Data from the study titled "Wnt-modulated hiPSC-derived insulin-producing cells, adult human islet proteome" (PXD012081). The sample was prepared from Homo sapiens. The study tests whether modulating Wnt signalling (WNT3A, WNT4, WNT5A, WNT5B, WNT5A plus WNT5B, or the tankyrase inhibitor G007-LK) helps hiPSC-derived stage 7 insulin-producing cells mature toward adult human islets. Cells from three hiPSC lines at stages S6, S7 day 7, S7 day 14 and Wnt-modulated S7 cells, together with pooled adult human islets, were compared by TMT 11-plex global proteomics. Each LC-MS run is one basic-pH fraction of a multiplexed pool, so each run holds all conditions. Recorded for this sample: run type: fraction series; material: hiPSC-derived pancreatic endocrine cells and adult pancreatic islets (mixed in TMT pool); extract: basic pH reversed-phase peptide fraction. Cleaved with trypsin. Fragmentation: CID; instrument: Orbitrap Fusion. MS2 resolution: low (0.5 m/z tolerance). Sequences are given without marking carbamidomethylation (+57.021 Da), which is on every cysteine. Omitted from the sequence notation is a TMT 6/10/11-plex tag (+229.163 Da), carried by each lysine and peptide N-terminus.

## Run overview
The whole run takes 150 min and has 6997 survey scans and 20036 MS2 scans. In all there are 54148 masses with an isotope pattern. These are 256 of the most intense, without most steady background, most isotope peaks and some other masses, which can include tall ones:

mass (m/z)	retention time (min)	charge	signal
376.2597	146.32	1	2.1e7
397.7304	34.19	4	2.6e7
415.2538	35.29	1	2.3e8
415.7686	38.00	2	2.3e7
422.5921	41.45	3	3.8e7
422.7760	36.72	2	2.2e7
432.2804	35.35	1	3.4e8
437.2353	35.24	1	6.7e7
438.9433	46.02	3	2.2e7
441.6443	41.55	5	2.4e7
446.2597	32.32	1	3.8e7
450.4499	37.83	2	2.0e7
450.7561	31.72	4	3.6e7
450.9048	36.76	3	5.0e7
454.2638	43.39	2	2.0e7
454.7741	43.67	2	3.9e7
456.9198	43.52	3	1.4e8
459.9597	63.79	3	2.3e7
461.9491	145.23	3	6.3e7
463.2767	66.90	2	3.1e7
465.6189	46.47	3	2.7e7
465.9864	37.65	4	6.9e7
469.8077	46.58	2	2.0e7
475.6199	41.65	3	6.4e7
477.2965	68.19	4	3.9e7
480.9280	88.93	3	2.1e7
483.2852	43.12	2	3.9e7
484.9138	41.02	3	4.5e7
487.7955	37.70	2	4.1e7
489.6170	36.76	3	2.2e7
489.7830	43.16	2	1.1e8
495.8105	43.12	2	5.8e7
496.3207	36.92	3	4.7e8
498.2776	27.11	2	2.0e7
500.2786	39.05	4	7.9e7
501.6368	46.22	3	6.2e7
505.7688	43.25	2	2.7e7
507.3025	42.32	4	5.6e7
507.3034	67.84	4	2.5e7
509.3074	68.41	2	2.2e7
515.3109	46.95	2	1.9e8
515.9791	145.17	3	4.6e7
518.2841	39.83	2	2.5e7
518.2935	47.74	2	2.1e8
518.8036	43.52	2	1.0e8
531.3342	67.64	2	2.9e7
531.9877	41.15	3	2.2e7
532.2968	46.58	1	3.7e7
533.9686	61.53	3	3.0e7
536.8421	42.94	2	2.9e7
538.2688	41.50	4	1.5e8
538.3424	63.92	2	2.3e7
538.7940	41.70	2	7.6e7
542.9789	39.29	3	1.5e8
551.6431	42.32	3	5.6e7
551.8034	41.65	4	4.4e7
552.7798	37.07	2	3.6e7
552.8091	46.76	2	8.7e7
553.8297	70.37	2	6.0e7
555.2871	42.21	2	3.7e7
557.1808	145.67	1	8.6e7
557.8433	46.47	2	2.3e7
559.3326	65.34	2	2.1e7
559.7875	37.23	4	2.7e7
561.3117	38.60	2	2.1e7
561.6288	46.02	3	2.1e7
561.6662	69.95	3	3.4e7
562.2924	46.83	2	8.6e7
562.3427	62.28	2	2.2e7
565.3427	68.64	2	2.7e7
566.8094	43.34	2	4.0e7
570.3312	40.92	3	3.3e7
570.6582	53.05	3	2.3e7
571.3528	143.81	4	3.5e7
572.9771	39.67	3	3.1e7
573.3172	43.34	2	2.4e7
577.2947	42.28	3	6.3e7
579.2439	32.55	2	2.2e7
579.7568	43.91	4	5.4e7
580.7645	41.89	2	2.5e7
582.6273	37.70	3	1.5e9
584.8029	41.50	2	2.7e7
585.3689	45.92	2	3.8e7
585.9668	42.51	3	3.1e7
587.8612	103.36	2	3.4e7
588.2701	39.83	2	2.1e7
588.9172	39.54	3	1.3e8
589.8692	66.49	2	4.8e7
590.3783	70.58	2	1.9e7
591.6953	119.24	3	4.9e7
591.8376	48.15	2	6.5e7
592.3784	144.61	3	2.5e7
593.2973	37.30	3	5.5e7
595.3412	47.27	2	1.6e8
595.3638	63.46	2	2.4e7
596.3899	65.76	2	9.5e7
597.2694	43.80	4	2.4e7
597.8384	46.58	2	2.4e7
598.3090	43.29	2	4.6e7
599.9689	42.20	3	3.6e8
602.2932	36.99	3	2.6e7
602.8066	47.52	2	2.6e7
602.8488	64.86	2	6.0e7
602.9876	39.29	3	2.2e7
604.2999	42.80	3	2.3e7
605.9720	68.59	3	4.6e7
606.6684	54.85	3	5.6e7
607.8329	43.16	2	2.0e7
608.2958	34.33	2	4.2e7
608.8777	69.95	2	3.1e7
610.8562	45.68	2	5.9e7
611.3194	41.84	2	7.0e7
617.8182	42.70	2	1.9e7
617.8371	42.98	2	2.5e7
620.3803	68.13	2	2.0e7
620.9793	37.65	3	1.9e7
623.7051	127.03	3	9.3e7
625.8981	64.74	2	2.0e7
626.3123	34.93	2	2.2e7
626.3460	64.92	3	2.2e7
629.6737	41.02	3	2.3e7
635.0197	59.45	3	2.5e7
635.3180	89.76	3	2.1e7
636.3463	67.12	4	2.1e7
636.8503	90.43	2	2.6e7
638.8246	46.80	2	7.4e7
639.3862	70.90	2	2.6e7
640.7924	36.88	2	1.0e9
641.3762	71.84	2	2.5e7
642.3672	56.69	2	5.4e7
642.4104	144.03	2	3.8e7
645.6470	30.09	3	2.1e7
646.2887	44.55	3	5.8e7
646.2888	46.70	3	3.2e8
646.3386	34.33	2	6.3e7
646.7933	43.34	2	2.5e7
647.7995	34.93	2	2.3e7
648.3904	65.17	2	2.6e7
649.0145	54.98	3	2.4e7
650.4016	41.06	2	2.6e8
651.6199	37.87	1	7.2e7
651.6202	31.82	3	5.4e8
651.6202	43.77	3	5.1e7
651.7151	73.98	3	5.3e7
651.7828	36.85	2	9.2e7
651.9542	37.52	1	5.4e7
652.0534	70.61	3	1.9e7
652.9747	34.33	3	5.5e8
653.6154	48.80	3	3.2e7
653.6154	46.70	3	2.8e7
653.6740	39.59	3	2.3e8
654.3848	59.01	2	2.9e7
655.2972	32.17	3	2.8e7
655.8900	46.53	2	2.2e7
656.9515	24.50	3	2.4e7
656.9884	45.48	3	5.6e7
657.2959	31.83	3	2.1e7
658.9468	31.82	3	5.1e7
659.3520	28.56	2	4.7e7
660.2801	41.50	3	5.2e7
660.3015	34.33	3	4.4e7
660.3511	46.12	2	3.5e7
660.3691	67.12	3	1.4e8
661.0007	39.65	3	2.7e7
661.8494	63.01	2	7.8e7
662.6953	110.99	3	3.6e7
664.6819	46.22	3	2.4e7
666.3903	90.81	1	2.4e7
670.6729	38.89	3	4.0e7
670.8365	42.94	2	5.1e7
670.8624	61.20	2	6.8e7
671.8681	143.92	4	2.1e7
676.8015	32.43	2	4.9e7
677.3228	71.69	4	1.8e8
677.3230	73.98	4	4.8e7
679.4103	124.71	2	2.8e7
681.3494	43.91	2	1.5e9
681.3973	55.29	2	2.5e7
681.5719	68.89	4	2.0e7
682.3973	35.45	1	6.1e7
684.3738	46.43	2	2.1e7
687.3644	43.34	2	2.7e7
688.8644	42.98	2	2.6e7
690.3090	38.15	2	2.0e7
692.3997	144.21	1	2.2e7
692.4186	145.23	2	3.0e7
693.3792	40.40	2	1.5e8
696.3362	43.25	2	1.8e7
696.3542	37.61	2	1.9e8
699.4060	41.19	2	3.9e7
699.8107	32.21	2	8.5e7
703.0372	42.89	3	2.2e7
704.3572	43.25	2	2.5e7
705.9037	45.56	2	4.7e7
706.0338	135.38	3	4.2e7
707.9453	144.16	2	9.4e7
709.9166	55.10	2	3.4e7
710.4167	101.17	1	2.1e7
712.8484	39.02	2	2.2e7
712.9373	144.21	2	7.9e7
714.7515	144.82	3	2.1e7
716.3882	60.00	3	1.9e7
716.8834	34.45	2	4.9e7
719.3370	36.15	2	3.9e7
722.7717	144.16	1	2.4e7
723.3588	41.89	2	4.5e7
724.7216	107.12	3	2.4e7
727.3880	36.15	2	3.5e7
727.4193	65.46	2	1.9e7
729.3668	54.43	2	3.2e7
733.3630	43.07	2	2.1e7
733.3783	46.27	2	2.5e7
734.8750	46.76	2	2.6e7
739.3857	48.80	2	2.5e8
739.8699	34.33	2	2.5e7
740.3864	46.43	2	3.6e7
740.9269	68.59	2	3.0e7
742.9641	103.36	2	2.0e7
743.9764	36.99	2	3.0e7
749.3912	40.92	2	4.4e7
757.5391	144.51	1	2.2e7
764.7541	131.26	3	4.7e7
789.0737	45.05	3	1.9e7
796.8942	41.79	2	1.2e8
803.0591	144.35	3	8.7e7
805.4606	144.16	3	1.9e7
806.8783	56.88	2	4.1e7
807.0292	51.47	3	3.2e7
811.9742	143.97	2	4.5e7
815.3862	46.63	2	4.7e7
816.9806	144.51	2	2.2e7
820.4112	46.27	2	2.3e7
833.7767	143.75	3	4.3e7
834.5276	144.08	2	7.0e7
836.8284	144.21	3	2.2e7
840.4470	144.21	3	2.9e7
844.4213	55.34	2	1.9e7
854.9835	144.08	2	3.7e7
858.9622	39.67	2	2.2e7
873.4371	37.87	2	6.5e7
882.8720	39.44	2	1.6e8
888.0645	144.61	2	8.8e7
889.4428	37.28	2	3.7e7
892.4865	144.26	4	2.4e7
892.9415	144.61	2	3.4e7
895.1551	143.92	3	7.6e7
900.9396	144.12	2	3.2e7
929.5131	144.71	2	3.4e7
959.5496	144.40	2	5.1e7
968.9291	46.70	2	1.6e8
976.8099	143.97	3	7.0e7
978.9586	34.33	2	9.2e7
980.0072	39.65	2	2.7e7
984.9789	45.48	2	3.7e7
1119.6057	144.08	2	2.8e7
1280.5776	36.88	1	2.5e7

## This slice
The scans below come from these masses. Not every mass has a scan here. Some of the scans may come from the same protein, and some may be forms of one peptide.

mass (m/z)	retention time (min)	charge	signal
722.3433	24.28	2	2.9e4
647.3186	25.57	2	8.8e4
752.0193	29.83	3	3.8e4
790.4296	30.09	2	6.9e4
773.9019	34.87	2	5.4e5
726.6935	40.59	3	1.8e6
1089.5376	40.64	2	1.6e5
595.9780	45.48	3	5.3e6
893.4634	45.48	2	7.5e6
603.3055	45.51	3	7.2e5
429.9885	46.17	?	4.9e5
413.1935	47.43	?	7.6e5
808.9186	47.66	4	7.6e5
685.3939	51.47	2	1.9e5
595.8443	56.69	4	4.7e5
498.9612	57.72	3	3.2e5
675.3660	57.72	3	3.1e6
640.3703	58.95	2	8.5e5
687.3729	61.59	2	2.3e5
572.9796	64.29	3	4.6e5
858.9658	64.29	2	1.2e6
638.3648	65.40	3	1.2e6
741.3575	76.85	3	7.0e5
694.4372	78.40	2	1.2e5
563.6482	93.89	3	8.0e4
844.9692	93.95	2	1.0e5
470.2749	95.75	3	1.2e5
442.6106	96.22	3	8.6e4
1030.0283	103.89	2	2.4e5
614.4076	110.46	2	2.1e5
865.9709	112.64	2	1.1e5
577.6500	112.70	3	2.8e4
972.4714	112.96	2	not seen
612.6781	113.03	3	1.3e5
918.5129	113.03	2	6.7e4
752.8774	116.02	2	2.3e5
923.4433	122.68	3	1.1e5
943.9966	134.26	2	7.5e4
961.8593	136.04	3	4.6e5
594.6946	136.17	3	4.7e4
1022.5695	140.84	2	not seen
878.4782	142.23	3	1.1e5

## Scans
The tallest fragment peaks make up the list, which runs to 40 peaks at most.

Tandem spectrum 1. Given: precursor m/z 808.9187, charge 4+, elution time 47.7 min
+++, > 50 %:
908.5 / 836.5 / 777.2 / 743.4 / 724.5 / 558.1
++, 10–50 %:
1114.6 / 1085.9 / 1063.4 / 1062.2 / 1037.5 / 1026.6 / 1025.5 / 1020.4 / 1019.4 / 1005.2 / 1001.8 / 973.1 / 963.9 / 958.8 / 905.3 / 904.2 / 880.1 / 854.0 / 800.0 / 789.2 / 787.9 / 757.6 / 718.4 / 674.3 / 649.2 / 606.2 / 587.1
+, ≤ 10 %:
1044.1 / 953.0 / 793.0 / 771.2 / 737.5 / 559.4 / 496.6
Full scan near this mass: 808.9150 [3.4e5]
Fragment ions:
606.2,y10+++
649.2,y11+++
674.3,b4
724.5,y13+++
737.5,b12++ or y14-H2O+++
743.4,y14+++
771.2,b5-H2O or y15-H2O+++
777.2,y15+++
787.9,y7++
789.2,b5
836.5,y8++
880.1,y9++
904.2,b6
905.3,b6 iso1
908.5,y10++
958.8,y20+++
973.1,y11++
1005.2,b7
1037.5,y12++
1062.2,b8
1085.9,y13++
1114.6,y14++
Putative peptide: EAEDDDTGPEEGSPPKEEKEK (confidence 99%)
Source protein: Trans-Golgi network integral membrane protein 2 (TGOLN2, O43493)

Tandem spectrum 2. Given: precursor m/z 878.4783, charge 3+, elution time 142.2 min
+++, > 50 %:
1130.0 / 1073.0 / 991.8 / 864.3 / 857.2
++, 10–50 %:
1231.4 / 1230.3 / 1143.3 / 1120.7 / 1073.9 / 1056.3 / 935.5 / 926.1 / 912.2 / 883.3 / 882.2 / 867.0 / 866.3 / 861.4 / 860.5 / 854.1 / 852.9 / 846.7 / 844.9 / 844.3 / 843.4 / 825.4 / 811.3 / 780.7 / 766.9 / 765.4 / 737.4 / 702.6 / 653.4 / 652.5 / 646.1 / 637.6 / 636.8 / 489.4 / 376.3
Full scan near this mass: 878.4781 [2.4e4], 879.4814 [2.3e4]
Fragment ions:
376.3,y1
489.4,y2
636.8,b10-H2O++
646.1,b10++
652.5,y3
653.4,y3 iso1
702.6,b11++
765.4,y4
811.3,b5
861.4,b15++
864.3,b6-H2O
882.2,b6
883.3,b6 iso1
912.2,y15++ or y5
991.8,b17++
1056.3,y7
1073.0,b18++
1120.7,b19-H2O++
1130.0,b19++
1143.3,y8
1230.3,y9
1231.4,y9 iso1
Putative peptide: HCGNIAPPTIISSGSM[+15.9949]LYIK (confidence 99%)
Source protein: Neuropilin-2 (NRP2, O60462)

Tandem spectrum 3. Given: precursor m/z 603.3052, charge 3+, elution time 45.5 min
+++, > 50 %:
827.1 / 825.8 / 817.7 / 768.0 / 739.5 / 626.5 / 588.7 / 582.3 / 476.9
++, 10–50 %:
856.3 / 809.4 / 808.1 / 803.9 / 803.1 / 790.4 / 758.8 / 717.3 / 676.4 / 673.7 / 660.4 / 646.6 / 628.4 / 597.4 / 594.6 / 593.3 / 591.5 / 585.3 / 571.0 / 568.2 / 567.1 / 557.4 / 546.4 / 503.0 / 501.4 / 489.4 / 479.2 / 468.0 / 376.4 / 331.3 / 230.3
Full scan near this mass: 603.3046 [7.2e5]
Fragment ions:
331.3,y3 or b1
476.9,y9++
489.4,y5
557.4,b3
597.4,prec-H2O+++
626.5,y12++
628.4,b4
660.4,b10++
739.5,y14++ or b12++
768.0,b13++
817.7,b14++
856.3,b6
Putative peptide: TPEAVESPQEASGVR, carrying a sodium ion in place of a proton (+21.982 Da) at an undetermined site (confidence 40%); else none of these (confidence 60%)
Source protein: Developmental pluripotency-associated protein 4 (DPPA4, Q7L190), if the peptide is right

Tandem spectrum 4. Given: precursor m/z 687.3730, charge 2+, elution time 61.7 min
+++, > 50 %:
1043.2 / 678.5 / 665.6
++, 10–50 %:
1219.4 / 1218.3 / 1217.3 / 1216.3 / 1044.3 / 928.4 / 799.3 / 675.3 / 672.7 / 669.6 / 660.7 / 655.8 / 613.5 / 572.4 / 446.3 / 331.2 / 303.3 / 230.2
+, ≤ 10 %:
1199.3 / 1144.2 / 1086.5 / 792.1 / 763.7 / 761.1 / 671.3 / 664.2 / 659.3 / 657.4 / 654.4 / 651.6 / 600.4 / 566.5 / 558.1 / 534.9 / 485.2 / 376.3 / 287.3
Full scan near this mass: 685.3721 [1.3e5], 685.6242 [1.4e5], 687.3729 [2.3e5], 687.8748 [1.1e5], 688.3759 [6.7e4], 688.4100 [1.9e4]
Fragment ions:
303.3,a1
331.2,b1
446.3,y4
485.2,b3
558.1,y5-NH3
613.5,b4
678.5,prec-H2O++
761.1,y6
799.3,b5
928.4,b6
1043.2,y9
1044.3,y9 iso1
1086.5,b8
Putative peptide: TPGQWETGLR (confidence 99%)
Source protein: Disintegrin and metalloproteinase domain-containing protein 12 (ADAM12, O43184)

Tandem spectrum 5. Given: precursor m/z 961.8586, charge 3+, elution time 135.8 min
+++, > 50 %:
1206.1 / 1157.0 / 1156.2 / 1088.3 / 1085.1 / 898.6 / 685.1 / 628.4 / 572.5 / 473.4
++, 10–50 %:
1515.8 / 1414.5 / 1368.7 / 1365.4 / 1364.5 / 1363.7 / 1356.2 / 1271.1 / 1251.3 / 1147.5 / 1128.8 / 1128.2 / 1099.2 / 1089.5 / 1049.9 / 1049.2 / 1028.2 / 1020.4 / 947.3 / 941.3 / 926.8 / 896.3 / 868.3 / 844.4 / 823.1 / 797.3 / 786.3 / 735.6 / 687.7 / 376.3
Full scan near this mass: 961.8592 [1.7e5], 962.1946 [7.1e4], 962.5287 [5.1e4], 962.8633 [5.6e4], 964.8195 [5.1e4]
Fragment ions:
376.3,y1
473.4,y2
572.5,y3
628.4,b4
685.1,y8++
687.7,y4
735.6,y9++
786.3,y5
844.4,b6
898.6,y11++
947.3,y12-H2O++
1020.4,y13++
1049.9,b14++
1085.1,y14++
1099.2,b15++
1128.8,y15++
1157.0,b16++
1206.1,b17++
1271.1,y18++
1368.7,y8
1414.5,b10
1515.8,b11
Putative peptide: LGLDSEEDYYTPQKVDVPK (confidence 99%)
Source protein: Serine/threonine-protein kinase Nek9 (NEK9, Q8TD19)

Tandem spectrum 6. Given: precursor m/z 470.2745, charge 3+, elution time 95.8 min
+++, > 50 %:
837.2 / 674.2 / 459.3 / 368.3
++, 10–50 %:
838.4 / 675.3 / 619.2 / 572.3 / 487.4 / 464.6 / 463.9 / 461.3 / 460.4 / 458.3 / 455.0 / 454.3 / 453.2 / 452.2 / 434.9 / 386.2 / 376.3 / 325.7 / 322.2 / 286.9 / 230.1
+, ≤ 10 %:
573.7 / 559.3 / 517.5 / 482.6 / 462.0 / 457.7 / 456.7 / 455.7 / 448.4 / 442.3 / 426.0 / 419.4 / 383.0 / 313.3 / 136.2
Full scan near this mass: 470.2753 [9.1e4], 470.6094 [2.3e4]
Fragment ions: none
Putative peptide: no confident match

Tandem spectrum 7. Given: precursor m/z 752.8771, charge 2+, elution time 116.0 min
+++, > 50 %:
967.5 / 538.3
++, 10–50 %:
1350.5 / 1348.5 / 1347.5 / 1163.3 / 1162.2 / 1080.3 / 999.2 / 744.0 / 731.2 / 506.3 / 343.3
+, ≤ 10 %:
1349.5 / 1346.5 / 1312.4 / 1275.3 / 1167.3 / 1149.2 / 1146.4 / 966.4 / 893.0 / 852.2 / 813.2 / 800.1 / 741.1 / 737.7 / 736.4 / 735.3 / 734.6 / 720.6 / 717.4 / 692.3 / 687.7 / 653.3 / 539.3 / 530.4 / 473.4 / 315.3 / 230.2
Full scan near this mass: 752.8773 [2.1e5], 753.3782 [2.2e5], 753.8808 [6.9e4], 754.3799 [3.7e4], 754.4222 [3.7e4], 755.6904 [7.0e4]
Fragment ions:
315.3,a1
343.3,b1
506.3,b2
538.3,y4
539.3,y4 iso1
653.3,y5
692.3,b3
744.0,prec-H2O++
813.2,y6
852.2,b4
967.5,b5
999.2,y7
1080.3,b6
1162.2,y8
1163.3,y8 iso1
1167.3,b7
1312.4,b8-H2O
Putative peptide: IYWCDLSYR (confidence 99%)
Source protein: Low-density lipoprotein receptor-related protein 8 (LRP8, Q14114)

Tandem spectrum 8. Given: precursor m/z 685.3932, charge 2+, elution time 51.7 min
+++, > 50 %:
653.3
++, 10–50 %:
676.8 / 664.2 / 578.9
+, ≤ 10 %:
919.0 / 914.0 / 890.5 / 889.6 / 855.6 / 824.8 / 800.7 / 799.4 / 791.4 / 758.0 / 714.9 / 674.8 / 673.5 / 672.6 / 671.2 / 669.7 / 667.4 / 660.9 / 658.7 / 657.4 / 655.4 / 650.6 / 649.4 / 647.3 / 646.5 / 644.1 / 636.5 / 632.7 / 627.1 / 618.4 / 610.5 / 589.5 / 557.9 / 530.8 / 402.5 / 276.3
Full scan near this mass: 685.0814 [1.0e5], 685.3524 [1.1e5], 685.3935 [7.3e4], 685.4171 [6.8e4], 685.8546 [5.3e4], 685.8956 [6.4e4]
Fragment ions: none
Putative peptide: no peptide assigned

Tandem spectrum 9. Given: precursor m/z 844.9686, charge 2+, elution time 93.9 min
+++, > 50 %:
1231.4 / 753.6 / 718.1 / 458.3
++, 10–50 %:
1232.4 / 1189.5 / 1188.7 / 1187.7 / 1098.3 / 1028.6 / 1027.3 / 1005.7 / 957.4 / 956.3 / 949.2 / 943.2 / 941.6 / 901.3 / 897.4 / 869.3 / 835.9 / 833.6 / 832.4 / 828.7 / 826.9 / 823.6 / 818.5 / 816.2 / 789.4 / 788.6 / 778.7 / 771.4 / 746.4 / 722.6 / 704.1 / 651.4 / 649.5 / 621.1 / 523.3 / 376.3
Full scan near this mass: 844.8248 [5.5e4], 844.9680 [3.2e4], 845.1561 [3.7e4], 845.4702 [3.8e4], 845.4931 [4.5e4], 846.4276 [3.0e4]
Fragment ions:
376.3,y1
458.3,b2
649.5,y3
746.4,y4
771.4,b5
835.9,prec-H2O++
1231.4,y9
1232.4,y9 iso1
Putative peptide: LDPSEATPCIK (confidence 98%)
Source protein: Isoform 2 of Transcription factor COE1 (EBF1, Q9UH73-2) (or a close relative)

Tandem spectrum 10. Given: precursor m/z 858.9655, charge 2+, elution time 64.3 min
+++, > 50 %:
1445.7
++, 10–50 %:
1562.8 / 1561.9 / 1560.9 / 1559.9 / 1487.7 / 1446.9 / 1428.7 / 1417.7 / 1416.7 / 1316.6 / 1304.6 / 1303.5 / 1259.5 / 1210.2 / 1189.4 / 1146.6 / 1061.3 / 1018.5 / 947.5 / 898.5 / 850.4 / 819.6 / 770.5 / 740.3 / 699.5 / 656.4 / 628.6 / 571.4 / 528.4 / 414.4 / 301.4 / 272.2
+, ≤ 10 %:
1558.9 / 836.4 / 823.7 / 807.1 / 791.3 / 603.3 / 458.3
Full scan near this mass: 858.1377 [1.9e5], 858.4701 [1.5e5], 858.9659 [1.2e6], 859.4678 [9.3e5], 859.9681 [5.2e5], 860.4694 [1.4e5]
Fragment ions:
272.2,y2
301.4,b1
414.4,b2
458.3,y4
528.4,b3
571.4,y5
656.4,b4
699.5,y6
770.5,y7
791.3,a5
819.6,b5
850.4,prec-H2O++
898.5,y8
947.5,b6
1018.5,b7
1061.3,y9
1146.6,b8
1189.4,y10
1259.5,b9
1303.5,y11
1304.6,y11 iso1
1316.6,b10
1416.7,y12
1417.7,y12 iso1
1428.7,b11-NH3
1445.7,b11
1446.9,b11 iso1
Putative peptide: ALNQYQAQLGEPR (confidence 99%)
Source protein: Prolyl 3-hydroxylase 3 (P3H3, Q8IVL6)

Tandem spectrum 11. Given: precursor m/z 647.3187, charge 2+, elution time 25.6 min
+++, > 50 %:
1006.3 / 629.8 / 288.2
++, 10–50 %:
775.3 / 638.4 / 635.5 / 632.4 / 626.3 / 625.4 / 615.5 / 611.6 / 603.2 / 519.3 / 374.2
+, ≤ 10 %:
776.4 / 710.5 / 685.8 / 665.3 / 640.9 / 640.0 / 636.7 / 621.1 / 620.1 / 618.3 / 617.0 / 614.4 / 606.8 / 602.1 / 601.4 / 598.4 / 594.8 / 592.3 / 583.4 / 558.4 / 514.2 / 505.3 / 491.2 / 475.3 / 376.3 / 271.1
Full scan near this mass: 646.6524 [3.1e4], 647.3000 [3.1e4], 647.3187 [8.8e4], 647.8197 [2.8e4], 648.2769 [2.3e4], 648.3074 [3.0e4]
Fragment ions:
271.1,y2-NH3
288.2,y2
491.2,a2
519.3,b2
598.4,b3-H2O
638.4,prec-H2O++
775.3,y7
776.4,y7 iso1
1006.3,b7
Putative peptide: CEPSSTDLR (confidence 80%); else none of these (confidence 20%)
Source protein: SH3-containing GRB2-like protein 3-interacting protein 1 (SGIP1, Q9BQI5), if the peptide is right

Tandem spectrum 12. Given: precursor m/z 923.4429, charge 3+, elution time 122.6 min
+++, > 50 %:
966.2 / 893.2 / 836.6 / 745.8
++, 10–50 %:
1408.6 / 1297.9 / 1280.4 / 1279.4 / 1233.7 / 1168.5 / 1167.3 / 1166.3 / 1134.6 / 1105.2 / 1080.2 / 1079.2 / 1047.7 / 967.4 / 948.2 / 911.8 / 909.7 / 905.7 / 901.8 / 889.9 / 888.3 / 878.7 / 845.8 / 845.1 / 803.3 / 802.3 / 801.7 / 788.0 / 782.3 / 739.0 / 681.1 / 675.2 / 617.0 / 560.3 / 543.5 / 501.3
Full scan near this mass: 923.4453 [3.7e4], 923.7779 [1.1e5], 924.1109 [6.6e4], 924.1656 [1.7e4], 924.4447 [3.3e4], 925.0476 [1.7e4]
Fragment ions:
501.3,b3
543.5,b8++
560.3,y4
617.0,b9++
675.2,y5
681.1,b10++
745.8,b11++
802.3,b12++
845.8,b13++
901.8,b14++ or y14-H2O++
948.2,b7 or y7-H2O
966.2,y7
1047.7,b16++
1079.2,y8
1105.2,b17++
1134.6,y18++
1166.3,y9
1167.3,y9 iso1
1233.7,b19++
1279.4,y10
1280.4,y10 iso1
1297.9,b20++
1408.6,y11
Putative peptide: GVDCLSSHFQELSIYQDQEQR (confidence 99%)
Source protein: Double-stranded RNA-specific adenosine deaminase (ADAR, P55265)

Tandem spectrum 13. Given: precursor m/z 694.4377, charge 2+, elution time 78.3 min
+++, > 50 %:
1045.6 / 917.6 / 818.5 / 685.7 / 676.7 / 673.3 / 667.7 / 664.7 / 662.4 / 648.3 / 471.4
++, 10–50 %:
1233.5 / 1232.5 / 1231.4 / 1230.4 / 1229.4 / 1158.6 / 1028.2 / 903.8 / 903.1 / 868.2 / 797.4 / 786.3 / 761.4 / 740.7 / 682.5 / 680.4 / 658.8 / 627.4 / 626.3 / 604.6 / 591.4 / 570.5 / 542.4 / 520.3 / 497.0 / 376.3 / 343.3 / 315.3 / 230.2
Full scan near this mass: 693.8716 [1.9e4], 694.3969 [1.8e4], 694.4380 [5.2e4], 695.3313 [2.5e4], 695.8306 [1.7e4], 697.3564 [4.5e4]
Fragment ions:
315.3,a1
343.3,b1
376.3,y1
471.4,b2
520.3,y3
542.4,a3
570.5,b3
591.4,y4
627.4,b4
648.3,y5
685.7,prec-H2O++
740.7,b5
761.4,y6
818.5,y7
917.6,y8
1045.6,y9
Putative peptide: IQVGLGASGK (confidence 99%)
Source protein: Cullin-7 (CUL7, Q14999)

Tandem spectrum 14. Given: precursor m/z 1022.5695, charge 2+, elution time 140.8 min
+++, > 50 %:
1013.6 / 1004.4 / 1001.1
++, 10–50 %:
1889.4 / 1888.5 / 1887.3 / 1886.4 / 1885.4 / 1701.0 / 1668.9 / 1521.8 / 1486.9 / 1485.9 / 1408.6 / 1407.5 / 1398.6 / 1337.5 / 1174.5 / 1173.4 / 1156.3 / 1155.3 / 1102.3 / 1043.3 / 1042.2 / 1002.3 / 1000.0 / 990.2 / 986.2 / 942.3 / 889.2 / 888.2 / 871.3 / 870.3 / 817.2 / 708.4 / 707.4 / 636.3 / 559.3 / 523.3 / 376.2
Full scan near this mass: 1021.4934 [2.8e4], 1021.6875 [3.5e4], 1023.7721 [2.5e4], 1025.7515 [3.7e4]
Fragment ions:
376.2,y1
523.3,y2
559.3,b3
636.3,y3
707.4,y4
708.4,y4 iso1
870.3,y5
871.3,b7-H2O
1013.6,prec-H2O++
1042.2,y7
1174.5,b10
1337.5,b11
1398.6,y11
1408.6,b12
1485.9,y12
1486.9,y12 iso1
1521.8,b13
1668.9,b14
1701.0,y14
Putative peptide: NSQSGN[+0.9840]ALTAYALFK (confidence 60%); else NSQSGNALTAYALFK picked at isotope +1 (confidence 30%)
A deamidated peptide is hard to tell from a heavier isotope of the unmodified one.
Source protein: Protein FAM210A (FAM210A, Q96ND0)

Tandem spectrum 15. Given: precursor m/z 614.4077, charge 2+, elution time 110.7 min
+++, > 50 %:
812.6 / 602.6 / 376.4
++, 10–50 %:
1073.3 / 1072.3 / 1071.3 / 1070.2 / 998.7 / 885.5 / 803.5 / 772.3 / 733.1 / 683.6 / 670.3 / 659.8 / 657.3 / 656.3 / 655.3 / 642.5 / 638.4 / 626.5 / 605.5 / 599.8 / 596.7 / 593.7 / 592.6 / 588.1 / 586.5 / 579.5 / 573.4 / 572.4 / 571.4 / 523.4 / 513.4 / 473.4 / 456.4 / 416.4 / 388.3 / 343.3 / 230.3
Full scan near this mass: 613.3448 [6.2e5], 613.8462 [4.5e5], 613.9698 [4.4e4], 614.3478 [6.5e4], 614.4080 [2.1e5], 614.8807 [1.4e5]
Fragment ions:
343.3,b1
376.4,y1
456.4,b2
513.4,b3
602.6,y3
605.5,prec-H2O++
626.5,b4
772.3,y5
885.5,y6
Putative peptide: LIGIPEK (confidence 95%)
Source protein: LINE-1 type transposase domain-containing protein 1 (L1TD1, Q5T7N2)

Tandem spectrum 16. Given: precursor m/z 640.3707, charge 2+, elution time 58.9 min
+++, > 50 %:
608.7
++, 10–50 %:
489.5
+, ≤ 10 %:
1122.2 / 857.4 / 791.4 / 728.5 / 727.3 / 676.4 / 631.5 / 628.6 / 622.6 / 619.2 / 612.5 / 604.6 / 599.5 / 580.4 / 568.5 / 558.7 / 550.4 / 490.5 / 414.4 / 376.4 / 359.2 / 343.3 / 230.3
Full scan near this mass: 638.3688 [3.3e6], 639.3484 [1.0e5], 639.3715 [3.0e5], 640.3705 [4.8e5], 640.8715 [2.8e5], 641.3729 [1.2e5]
Fragment ions:
376.4,y1
489.5,y2
490.5,y2 iso1
631.5,prec-H2O++
676.4,b4
791.4,b5
Putative peptide: EGM[+15.9949]IDIK (confidence 85%); else none of these (confidence 15%)
Source protein: Ras-related protein Rab-6B (RAB6B, Q9NRW1)

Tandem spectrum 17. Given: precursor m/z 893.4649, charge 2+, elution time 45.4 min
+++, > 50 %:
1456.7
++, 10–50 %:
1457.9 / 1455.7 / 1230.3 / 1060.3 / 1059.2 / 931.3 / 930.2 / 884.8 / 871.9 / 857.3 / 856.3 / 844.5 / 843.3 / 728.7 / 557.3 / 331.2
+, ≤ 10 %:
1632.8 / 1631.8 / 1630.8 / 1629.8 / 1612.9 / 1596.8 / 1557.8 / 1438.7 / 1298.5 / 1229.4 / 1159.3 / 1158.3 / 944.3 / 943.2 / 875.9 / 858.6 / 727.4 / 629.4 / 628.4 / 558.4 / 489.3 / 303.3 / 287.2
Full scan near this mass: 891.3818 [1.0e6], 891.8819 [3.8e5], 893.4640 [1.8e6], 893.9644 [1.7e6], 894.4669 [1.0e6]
Fragment ions:
303.3,a1
331.2,y3 or b1
489.3,y5
557.3,b3
558.4,b3 iso1
628.4,b4
727.4,b5
728.7,y14++
843.3,y8
856.3,b6
884.8,prec-H2O++
1455.7,y14 or b12
Putative peptide: TPEAVESPQEASGVR (confidence 99%)
Source protein: Developmental pluripotency-associated protein 4 (DPPA4, Q7L190)

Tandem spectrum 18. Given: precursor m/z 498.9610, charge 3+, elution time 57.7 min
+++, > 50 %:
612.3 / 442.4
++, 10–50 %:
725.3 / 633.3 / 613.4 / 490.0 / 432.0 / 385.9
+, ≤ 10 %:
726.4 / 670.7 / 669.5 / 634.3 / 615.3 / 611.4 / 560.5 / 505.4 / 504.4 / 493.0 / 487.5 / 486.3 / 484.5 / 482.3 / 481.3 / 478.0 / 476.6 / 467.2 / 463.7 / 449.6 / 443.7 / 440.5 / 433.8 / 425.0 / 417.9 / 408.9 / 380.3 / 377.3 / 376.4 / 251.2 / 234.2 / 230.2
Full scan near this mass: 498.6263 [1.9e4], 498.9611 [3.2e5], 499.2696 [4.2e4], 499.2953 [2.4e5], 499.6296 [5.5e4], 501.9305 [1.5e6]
Fragment ions:
376.4,y1
377.3,y1 iso1
385.9,y4++
432.0,b6++
442.4,y5++
504.4,y2
505.4,y2 iso1
560.5,b8++
612.3,b4
613.4,b4 iso1
615.3,y3-H2O
633.3,y3
634.3,y3 iso1
725.3,b5
726.4,b5 iso1
Putative peptide: GPLDLHEQK (confidence 99%)
Source protein: Cullin-7 (CUL7, Q14999)

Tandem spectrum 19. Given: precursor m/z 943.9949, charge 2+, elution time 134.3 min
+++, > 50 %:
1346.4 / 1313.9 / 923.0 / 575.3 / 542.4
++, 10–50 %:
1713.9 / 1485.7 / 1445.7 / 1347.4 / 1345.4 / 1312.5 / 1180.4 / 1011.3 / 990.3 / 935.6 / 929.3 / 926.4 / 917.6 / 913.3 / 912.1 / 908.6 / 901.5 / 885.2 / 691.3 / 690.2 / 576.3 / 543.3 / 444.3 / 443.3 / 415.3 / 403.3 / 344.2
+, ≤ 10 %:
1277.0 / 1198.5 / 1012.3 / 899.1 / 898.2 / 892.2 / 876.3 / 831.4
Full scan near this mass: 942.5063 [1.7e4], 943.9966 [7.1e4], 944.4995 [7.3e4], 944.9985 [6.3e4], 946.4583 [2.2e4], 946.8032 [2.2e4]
Fragment ions:
344.2,b1
403.3,y3
415.3,a2
443.3,b2
444.3,b2 iso1
542.4,b3
543.3,b3 iso1
575.3,y5
576.3,y5 iso1
690.2,y6
691.3,y6 iso1
876.3,y8
Putative peptide: NVVPCVLSVN[+0.9840]GDLDR (confidence 98%)
Source protein: DNA polymerase subunit gamma-2 (POLG2, Q9UHN1)

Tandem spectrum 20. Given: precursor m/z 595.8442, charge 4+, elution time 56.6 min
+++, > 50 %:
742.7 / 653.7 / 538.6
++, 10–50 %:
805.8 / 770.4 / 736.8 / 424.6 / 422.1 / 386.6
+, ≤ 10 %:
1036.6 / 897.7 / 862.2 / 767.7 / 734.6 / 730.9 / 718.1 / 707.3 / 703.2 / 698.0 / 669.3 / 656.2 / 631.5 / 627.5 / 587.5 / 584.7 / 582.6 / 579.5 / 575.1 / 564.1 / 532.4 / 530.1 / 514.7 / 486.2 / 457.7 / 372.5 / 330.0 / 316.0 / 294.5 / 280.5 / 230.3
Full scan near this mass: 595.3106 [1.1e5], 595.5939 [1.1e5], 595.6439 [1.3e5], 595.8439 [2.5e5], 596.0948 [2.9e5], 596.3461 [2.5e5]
Fragment ions:
330.0,b2++
386.6,b3++
422.1,b4++
424.6,y5++
514.7,b7++
538.6,y7++
653.7,b9++
703.2,b10++
734.6,y11++
767.7,b11++
770.4,y12++
805.8,y13++
862.2,y14++
897.7,y15++
Putative peptide: KALAAGGYDVEKNNSR (confidence 99%)
Source protein: Histone H1.5 (H1-5, P16401)

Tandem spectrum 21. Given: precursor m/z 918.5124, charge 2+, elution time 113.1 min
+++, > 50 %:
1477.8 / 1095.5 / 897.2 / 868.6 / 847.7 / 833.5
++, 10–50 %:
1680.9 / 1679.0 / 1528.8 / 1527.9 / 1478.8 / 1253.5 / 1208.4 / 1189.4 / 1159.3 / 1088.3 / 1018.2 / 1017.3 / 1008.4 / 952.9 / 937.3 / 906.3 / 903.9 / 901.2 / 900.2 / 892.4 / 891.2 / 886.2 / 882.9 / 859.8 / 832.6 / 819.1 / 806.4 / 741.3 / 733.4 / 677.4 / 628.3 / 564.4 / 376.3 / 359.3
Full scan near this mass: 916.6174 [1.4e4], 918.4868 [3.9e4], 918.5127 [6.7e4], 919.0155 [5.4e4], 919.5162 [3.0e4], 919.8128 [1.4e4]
Fragment ions:
359.3,b1
376.3,y1
564.4,y3
628.3,b4
677.4,y4
741.3,b5
806.4,y5
937.3,y6
1008.4,y7
1095.5,y8
1208.4,y9
1477.8,y12
1478.8,y12 iso1
Putative peptide: EPTAISAMELSTK (confidence 99%)
Source protein: Semaphorin-3A (SEMA3A, Q14563)

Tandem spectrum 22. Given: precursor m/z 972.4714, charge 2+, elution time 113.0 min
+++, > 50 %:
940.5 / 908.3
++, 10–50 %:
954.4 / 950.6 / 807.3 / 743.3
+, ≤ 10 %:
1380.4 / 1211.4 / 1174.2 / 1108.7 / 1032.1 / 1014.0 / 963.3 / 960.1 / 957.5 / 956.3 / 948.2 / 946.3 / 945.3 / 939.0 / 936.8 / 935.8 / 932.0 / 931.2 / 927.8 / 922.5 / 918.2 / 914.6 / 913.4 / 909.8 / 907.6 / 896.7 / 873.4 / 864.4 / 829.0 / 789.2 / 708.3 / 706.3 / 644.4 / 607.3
Fragment ions:
873.4,b6
913.4,b7-NH3
Putative peptide: LEVSTNGEDWM[+15.9949]VYR (confidence 60%); else none of these (confidence 40%)
Source protein: Neuropilin-2 (NRP2, O60462), if the peptide is right

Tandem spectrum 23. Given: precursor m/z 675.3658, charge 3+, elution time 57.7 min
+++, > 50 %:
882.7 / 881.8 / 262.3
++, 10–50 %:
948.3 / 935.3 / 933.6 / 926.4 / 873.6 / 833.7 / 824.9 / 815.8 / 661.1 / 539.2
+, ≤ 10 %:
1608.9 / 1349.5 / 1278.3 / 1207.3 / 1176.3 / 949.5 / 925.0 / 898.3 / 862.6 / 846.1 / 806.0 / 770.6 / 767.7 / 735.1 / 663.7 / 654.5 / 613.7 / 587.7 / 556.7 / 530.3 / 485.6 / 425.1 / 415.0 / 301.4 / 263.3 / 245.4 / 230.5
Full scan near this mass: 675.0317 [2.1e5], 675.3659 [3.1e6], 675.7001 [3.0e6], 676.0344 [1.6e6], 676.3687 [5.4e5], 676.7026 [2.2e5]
Relative to scan 20, the neutral mass is about 356.27 Da lighter. The peaks in common include that scan's y5++, y11++, y12++, y13++ and y14++.
Fragment ions:
245.4,y2-NH3
262.3,y2
301.4,b1
425.1,y5++
485.6,b3
539.2,y7++
556.7,b4
587.7,y8-H2O++
613.7,b5
735.1,y11++
767.7,b11++
770.6,y12++
806.0,y13++
815.8,b12-H2O++
824.9,b12++
833.7,b7
862.6,y14++
881.8,b13++
Putative peptide: ALAAGGYDVEKNN[+0.9840]SR (confidence 80%); else ALAAGGYDVEKN[+0.9840]NSR (confidence 10%)
The site of the modification is ambiguous.
Source protein: Histone H1.5 (H1-5, P16401)

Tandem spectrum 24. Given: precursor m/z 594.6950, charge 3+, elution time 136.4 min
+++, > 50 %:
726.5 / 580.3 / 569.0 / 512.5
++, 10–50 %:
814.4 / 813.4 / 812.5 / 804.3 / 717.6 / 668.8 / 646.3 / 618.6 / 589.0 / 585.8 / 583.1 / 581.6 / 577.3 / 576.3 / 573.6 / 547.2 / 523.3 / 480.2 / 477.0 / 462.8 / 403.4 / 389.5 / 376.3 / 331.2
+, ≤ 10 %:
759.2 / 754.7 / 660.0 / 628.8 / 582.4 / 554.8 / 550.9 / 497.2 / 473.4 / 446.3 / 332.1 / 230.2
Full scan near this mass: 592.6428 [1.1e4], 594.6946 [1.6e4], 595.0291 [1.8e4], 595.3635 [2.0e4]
Fragment ions:
331.2,y3
403.4,b3++
446.3,y4
477.0,b4++
512.5,b5++
547.2,y5
569.0,b6++
589.0,prec-H2O+++
618.6,b7++
646.3,y6
660.0,b8-H2O++
717.6,b9-H2O++
726.5,b9++
759.2,y7
Putative peptide: KAFFALVTN[+0.9840]GVR (confidence 99%)
Source protein: 5'-AMP-activated protein kinase subunit gamma-1 (PRKAG1, P54619)

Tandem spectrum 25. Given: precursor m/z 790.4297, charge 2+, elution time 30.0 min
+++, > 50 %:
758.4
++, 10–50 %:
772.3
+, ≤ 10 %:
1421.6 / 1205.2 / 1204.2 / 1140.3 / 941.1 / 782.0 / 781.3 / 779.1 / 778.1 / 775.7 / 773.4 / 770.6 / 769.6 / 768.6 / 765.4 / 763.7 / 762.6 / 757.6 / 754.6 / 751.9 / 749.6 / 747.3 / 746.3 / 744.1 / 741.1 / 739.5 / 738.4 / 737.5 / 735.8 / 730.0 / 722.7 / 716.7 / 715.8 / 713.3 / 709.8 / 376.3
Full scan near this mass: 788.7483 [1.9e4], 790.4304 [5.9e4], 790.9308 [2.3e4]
Fragment ions:
376.3,y1
747.3,b4
781.3,prec-H2O++
Putative peptide: QM[+15.9949]NQTLQDK (confidence 90%)
Source protein: Golgin subfamily B member 1 (GOLGB1, Q14789)

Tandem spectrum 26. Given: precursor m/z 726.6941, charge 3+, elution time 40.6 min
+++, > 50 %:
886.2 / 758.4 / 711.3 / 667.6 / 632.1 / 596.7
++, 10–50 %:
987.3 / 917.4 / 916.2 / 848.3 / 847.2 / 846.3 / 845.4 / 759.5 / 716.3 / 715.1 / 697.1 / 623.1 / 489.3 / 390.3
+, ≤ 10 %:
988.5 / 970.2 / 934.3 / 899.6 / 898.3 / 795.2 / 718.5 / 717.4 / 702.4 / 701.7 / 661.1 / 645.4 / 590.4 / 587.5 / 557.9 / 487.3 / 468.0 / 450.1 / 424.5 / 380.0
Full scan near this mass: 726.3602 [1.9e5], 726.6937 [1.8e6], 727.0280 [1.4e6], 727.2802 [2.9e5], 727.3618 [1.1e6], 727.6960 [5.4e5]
Fragment ions:
390.3,y3
487.3,b2
489.3,y4
587.5,b9-H2O++
590.4,y5
596.7,b9++
623.1,y12++ or b10-H2O++
632.1,b10++
645.4,b4
661.1,y6
667.6,b11++
711.3,b12++
716.3,b5
717.4,b5 iso1
758.4,y7
845.4,y8
847.2,b6
848.3,b6 iso1
886.2,b16-H2O++
916.2,y9 or b7-H2O
934.3,b7
987.3,y10
Putative peptide: EQSAAMSQEAASPATVQSR (confidence 99%)
Source protein: Keratin, type I cytoskeletal 23 (KRT23, Q9C075) (or a close relative), a common contaminant

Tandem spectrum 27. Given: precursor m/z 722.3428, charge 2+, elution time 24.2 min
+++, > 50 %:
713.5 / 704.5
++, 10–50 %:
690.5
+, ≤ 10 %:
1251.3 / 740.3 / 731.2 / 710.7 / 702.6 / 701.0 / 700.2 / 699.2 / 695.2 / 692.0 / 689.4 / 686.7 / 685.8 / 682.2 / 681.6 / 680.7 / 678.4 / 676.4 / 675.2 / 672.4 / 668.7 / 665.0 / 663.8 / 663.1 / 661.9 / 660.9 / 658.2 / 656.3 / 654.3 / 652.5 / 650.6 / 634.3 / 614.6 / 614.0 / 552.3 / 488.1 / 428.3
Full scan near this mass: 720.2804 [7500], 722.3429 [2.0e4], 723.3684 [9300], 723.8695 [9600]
Fragment ions: none
Putative peptide: not identified

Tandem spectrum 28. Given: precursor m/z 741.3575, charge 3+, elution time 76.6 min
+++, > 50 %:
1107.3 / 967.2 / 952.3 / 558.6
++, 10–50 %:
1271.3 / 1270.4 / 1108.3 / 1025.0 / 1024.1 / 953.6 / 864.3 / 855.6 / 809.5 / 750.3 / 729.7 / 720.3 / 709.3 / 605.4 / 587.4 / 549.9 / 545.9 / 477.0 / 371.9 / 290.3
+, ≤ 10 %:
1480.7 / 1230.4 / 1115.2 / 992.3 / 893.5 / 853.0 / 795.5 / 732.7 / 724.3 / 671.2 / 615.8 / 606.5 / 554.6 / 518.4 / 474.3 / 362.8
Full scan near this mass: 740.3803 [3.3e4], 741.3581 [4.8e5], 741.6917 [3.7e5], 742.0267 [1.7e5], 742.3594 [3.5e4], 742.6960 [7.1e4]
Fragment ions:
290.3,y2
362.8,y6-H2O++
371.9,y6++
474.3,b2
477.0,y8++
518.4,y4
545.9,y13+++
558.6,y9++
587.4,b3
605.4,y5
606.5,y5 iso1
615.8,y10++
671.2,y11-NH3++ or y11-H2O++
724.3,y6-H2O
750.3,b4
809.5,b11++ or y13-H2O++
853.0,b12++
855.6,y7
864.3,b5
893.5,b13-H2O++
952.3,y8
967.2,b14++
992.3,b6
1107.3,b7
1108.3,b7 iso1
1230.4,y10
1270.4,b8
1271.3,b8 iso1
1480.7,b10
Putative peptide: DELYNQDYPIHSVEDR (confidence 99%)
Source protein: Glycine amidinotransferase, mitochondrial (GATM, P50440)

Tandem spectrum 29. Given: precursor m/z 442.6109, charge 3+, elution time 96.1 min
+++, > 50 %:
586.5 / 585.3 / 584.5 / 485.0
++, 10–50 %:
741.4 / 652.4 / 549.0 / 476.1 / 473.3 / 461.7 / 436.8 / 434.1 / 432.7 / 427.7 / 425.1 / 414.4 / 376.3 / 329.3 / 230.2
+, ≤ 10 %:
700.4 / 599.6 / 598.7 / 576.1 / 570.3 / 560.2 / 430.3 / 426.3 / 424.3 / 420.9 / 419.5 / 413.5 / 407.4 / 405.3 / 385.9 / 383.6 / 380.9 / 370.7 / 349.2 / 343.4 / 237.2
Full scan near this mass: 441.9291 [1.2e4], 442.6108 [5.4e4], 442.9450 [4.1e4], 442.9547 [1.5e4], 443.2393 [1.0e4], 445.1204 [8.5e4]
Fragment ions:
237.2,b2++
329.3,b4++
376.3,y1
427.7,y5++
436.8,prec-H2O+++
473.3,b2
476.1,b6++
560.2,b3
652.4,y3-NH3
Putative peptide: SRSPHRK (confidence 90%)
Source protein: Cyclin-dependent kinase 12 (CDK12, Q9NYV4)

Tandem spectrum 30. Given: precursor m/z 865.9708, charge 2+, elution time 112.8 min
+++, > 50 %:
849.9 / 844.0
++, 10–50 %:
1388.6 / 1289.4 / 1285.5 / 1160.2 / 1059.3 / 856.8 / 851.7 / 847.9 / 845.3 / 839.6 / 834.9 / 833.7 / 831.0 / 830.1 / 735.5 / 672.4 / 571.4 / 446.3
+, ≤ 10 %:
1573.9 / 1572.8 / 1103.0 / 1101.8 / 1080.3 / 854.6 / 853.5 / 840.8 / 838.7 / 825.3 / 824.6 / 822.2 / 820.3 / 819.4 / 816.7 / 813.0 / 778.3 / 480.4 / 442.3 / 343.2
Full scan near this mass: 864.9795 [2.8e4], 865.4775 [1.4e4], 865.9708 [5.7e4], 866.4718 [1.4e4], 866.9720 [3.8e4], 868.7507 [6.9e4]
Fragment ions:
343.2,b1
442.3,b2
446.3,y4
571.4,b3
672.4,b4
856.8,prec-H2O++
1059.3,y9
1285.5,b9
1289.4,y11
1388.6,y12
Putative peptide: LVETPCIQDSLAR (confidence 90%)
Source protein: Protein-cysteine N-palmitoyltransferase HHAT (HHAT, Q5VTY9)

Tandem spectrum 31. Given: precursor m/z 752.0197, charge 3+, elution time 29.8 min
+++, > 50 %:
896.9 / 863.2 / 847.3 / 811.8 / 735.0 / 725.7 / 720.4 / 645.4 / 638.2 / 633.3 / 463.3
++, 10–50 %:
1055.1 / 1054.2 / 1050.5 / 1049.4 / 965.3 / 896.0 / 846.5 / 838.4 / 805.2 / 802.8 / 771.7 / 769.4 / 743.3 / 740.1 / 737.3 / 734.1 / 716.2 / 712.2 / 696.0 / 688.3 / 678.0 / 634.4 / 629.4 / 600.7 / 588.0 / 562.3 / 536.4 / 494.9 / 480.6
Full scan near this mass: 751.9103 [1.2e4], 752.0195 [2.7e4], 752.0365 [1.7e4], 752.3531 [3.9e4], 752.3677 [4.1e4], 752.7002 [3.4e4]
Fragment ions:
463.3,y2
494.9,b6++
562.3,y3
588.0,b8++
633.3,y4
634.4,y4 iso1
645.4,b9++
716.2,b10-H2O++
725.7,b10++
737.3,b4
805.2,y6
811.8,b12++
847.3,b13++
896.9,b14++
965.3,y7
Putative peptide: EYSQHNGEDCGDAVSK (confidence 99%)
Source protein: Calmodulin-regulated spectrin-associated protein 1 (CAMSAP1, Q5T5Y3)

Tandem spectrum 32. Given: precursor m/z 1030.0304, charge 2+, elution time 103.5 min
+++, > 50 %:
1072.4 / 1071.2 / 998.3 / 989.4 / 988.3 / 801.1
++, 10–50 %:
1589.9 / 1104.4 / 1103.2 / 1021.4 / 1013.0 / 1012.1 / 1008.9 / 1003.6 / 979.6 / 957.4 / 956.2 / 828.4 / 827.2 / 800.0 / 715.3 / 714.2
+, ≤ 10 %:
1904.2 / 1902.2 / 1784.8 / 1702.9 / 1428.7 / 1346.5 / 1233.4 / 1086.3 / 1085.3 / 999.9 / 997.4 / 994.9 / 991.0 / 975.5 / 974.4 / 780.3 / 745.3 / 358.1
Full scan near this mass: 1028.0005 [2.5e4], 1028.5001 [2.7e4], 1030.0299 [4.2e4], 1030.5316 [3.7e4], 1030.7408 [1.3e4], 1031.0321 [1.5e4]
Fragment ions:
358.1,b1
714.2,b4
745.3,y6
827.2,b5
956.2,b6
988.3,y9
1071.2,b7
1085.3,y10-H2O
1086.3,y10-NH3
1103.2,y10
Putative peptide: QINELEN[+0.9840]GGEILNETR (confidence 80%); else none of these (confidence 20%)
Source protein: Glutamyl-tRNA(Gln) amidotransferase subunit B, mitochondrial (GATB, O75879), if the peptide is right

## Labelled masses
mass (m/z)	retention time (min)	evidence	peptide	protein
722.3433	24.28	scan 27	no label	-
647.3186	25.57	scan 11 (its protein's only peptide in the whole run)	CEPSSTDLR (uncertain)	SGIP1, if the peptide is right (rests on one peptide)
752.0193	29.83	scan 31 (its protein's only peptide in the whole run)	EYSQHNGEDCGDAVSK	CAMSAP1 (rests on one peptide)
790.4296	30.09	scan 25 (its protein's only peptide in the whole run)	QM[+15.9949]NQTLQDK	GOLGB1 (rests on one peptide)
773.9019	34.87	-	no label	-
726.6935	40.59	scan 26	EQSAAMSQEAASPATVQSR	KRT23 (or a close relative), a contaminant
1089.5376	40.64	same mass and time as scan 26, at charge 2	EQSAAMSQEAASPATVQSR	KRT23 (or a close relative), a contaminant
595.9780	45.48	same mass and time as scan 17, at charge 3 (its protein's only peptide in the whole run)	TPEAVESPQEASGVR	DPPA4 (rests on one peptide)
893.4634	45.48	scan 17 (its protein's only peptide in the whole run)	TPEAVESPQEASGVR	DPPA4 (rests on one peptide)
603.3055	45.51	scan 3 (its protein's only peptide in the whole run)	TPEAVESPQEASGVR + a sodium ion in place of a proton (+21.982 Da) (site open) (only a guess)	DPPA4, if the peptide is right (rests on one peptide)
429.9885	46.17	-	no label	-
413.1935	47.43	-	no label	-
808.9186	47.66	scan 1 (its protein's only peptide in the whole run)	EAEDDDTGPEEGSPPKEEKEK	TGOLN2 (rests on one peptide)
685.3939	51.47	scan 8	no label	-
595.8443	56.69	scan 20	KALAAGGYDVEKNNSR	H1-5
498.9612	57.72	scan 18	GPLDLHEQK	CUL7
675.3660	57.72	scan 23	ALAAGGYDVEKNN[+0.9840]SR (site uncertain)	H1-5
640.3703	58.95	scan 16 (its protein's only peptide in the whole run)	EGM[+15.9949]IDIK	RAB6B (rests on one peptide)
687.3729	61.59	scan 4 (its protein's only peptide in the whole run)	TPGQWETGLR	ADAM12 (rests on one peptide)
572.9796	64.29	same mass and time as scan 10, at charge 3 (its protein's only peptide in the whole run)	ALNQYQAQLGEPR	P3H3 (rests on one peptide)
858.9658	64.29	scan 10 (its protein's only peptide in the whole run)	ALNQYQAQLGEPR	P3H3 (rests on one peptide)
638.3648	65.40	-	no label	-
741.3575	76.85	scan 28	DELYNQDYPIHSVEDR	GATM
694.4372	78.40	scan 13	IQVGLGASGK	CUL7
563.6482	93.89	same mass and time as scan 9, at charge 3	LDPSEATPCIK	EBF1 (or a close relative)
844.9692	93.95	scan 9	LDPSEATPCIK	EBF1 (or a close relative)
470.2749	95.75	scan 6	no label	-
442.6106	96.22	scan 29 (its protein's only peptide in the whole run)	SRSPHRK	CDK12 (rests on one peptide)
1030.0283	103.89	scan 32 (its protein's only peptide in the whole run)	QINELEN[+0.9840]GGEILNETR (uncertain)	GATB, if the peptide is right (rests on one peptide)
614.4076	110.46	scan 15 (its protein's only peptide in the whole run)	LIGIPEK	L1TD1 (rests on one peptide)
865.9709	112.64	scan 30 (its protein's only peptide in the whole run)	LVETPCIQDSLAR	HHAT (rests on one peptide)
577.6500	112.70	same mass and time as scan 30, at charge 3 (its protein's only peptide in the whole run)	LVETPCIQDSLAR	HHAT (rests on one peptide)
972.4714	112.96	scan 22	LEVSTNGEDWM[+15.9949]VYR (uncertain)	NRP2, if the peptide is right
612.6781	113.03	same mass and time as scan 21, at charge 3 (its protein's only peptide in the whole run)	EPTAISAMELSTK	SEMA3A (rests on one peptide)
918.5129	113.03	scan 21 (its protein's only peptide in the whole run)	EPTAISAMELSTK	SEMA3A (rests on one peptide)
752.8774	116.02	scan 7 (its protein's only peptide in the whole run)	IYWCDLSYR	LRP8 (rests on one peptide)
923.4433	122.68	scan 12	GVDCLSSHFQELSIYQDQEQR	ADAR
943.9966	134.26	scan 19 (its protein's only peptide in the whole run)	NVVPCVLSVN[+0.9840]GDLDR	POLG2 (rests on one peptide)
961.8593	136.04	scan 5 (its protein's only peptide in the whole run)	LGLDSEEDYYTPQKVDVPK	NEK9 (rests on one peptide)
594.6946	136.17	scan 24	KAFFALVTN[+0.9840]GVR	PRKAG1
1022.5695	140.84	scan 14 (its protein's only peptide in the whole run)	NSQSGN[+0.9840]ALTAYALFK (uncertain)	FAM210A (rests on one peptide)
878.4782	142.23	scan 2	HCGNIAPPTIISSGSM[+15.9949]LYIK	NRP2

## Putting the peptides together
- Scans 13 and 18: 2 peptides of Cullin-7 (CUL7, Q14999). These scans cover residues 1340-1349 and 1510-1518 of its 1698 residues.
- Scans 20 and 23: 2 peptides of Histone H1.5 (H1-5, P16401). These scans cover residues 67-82 of its 226 residues.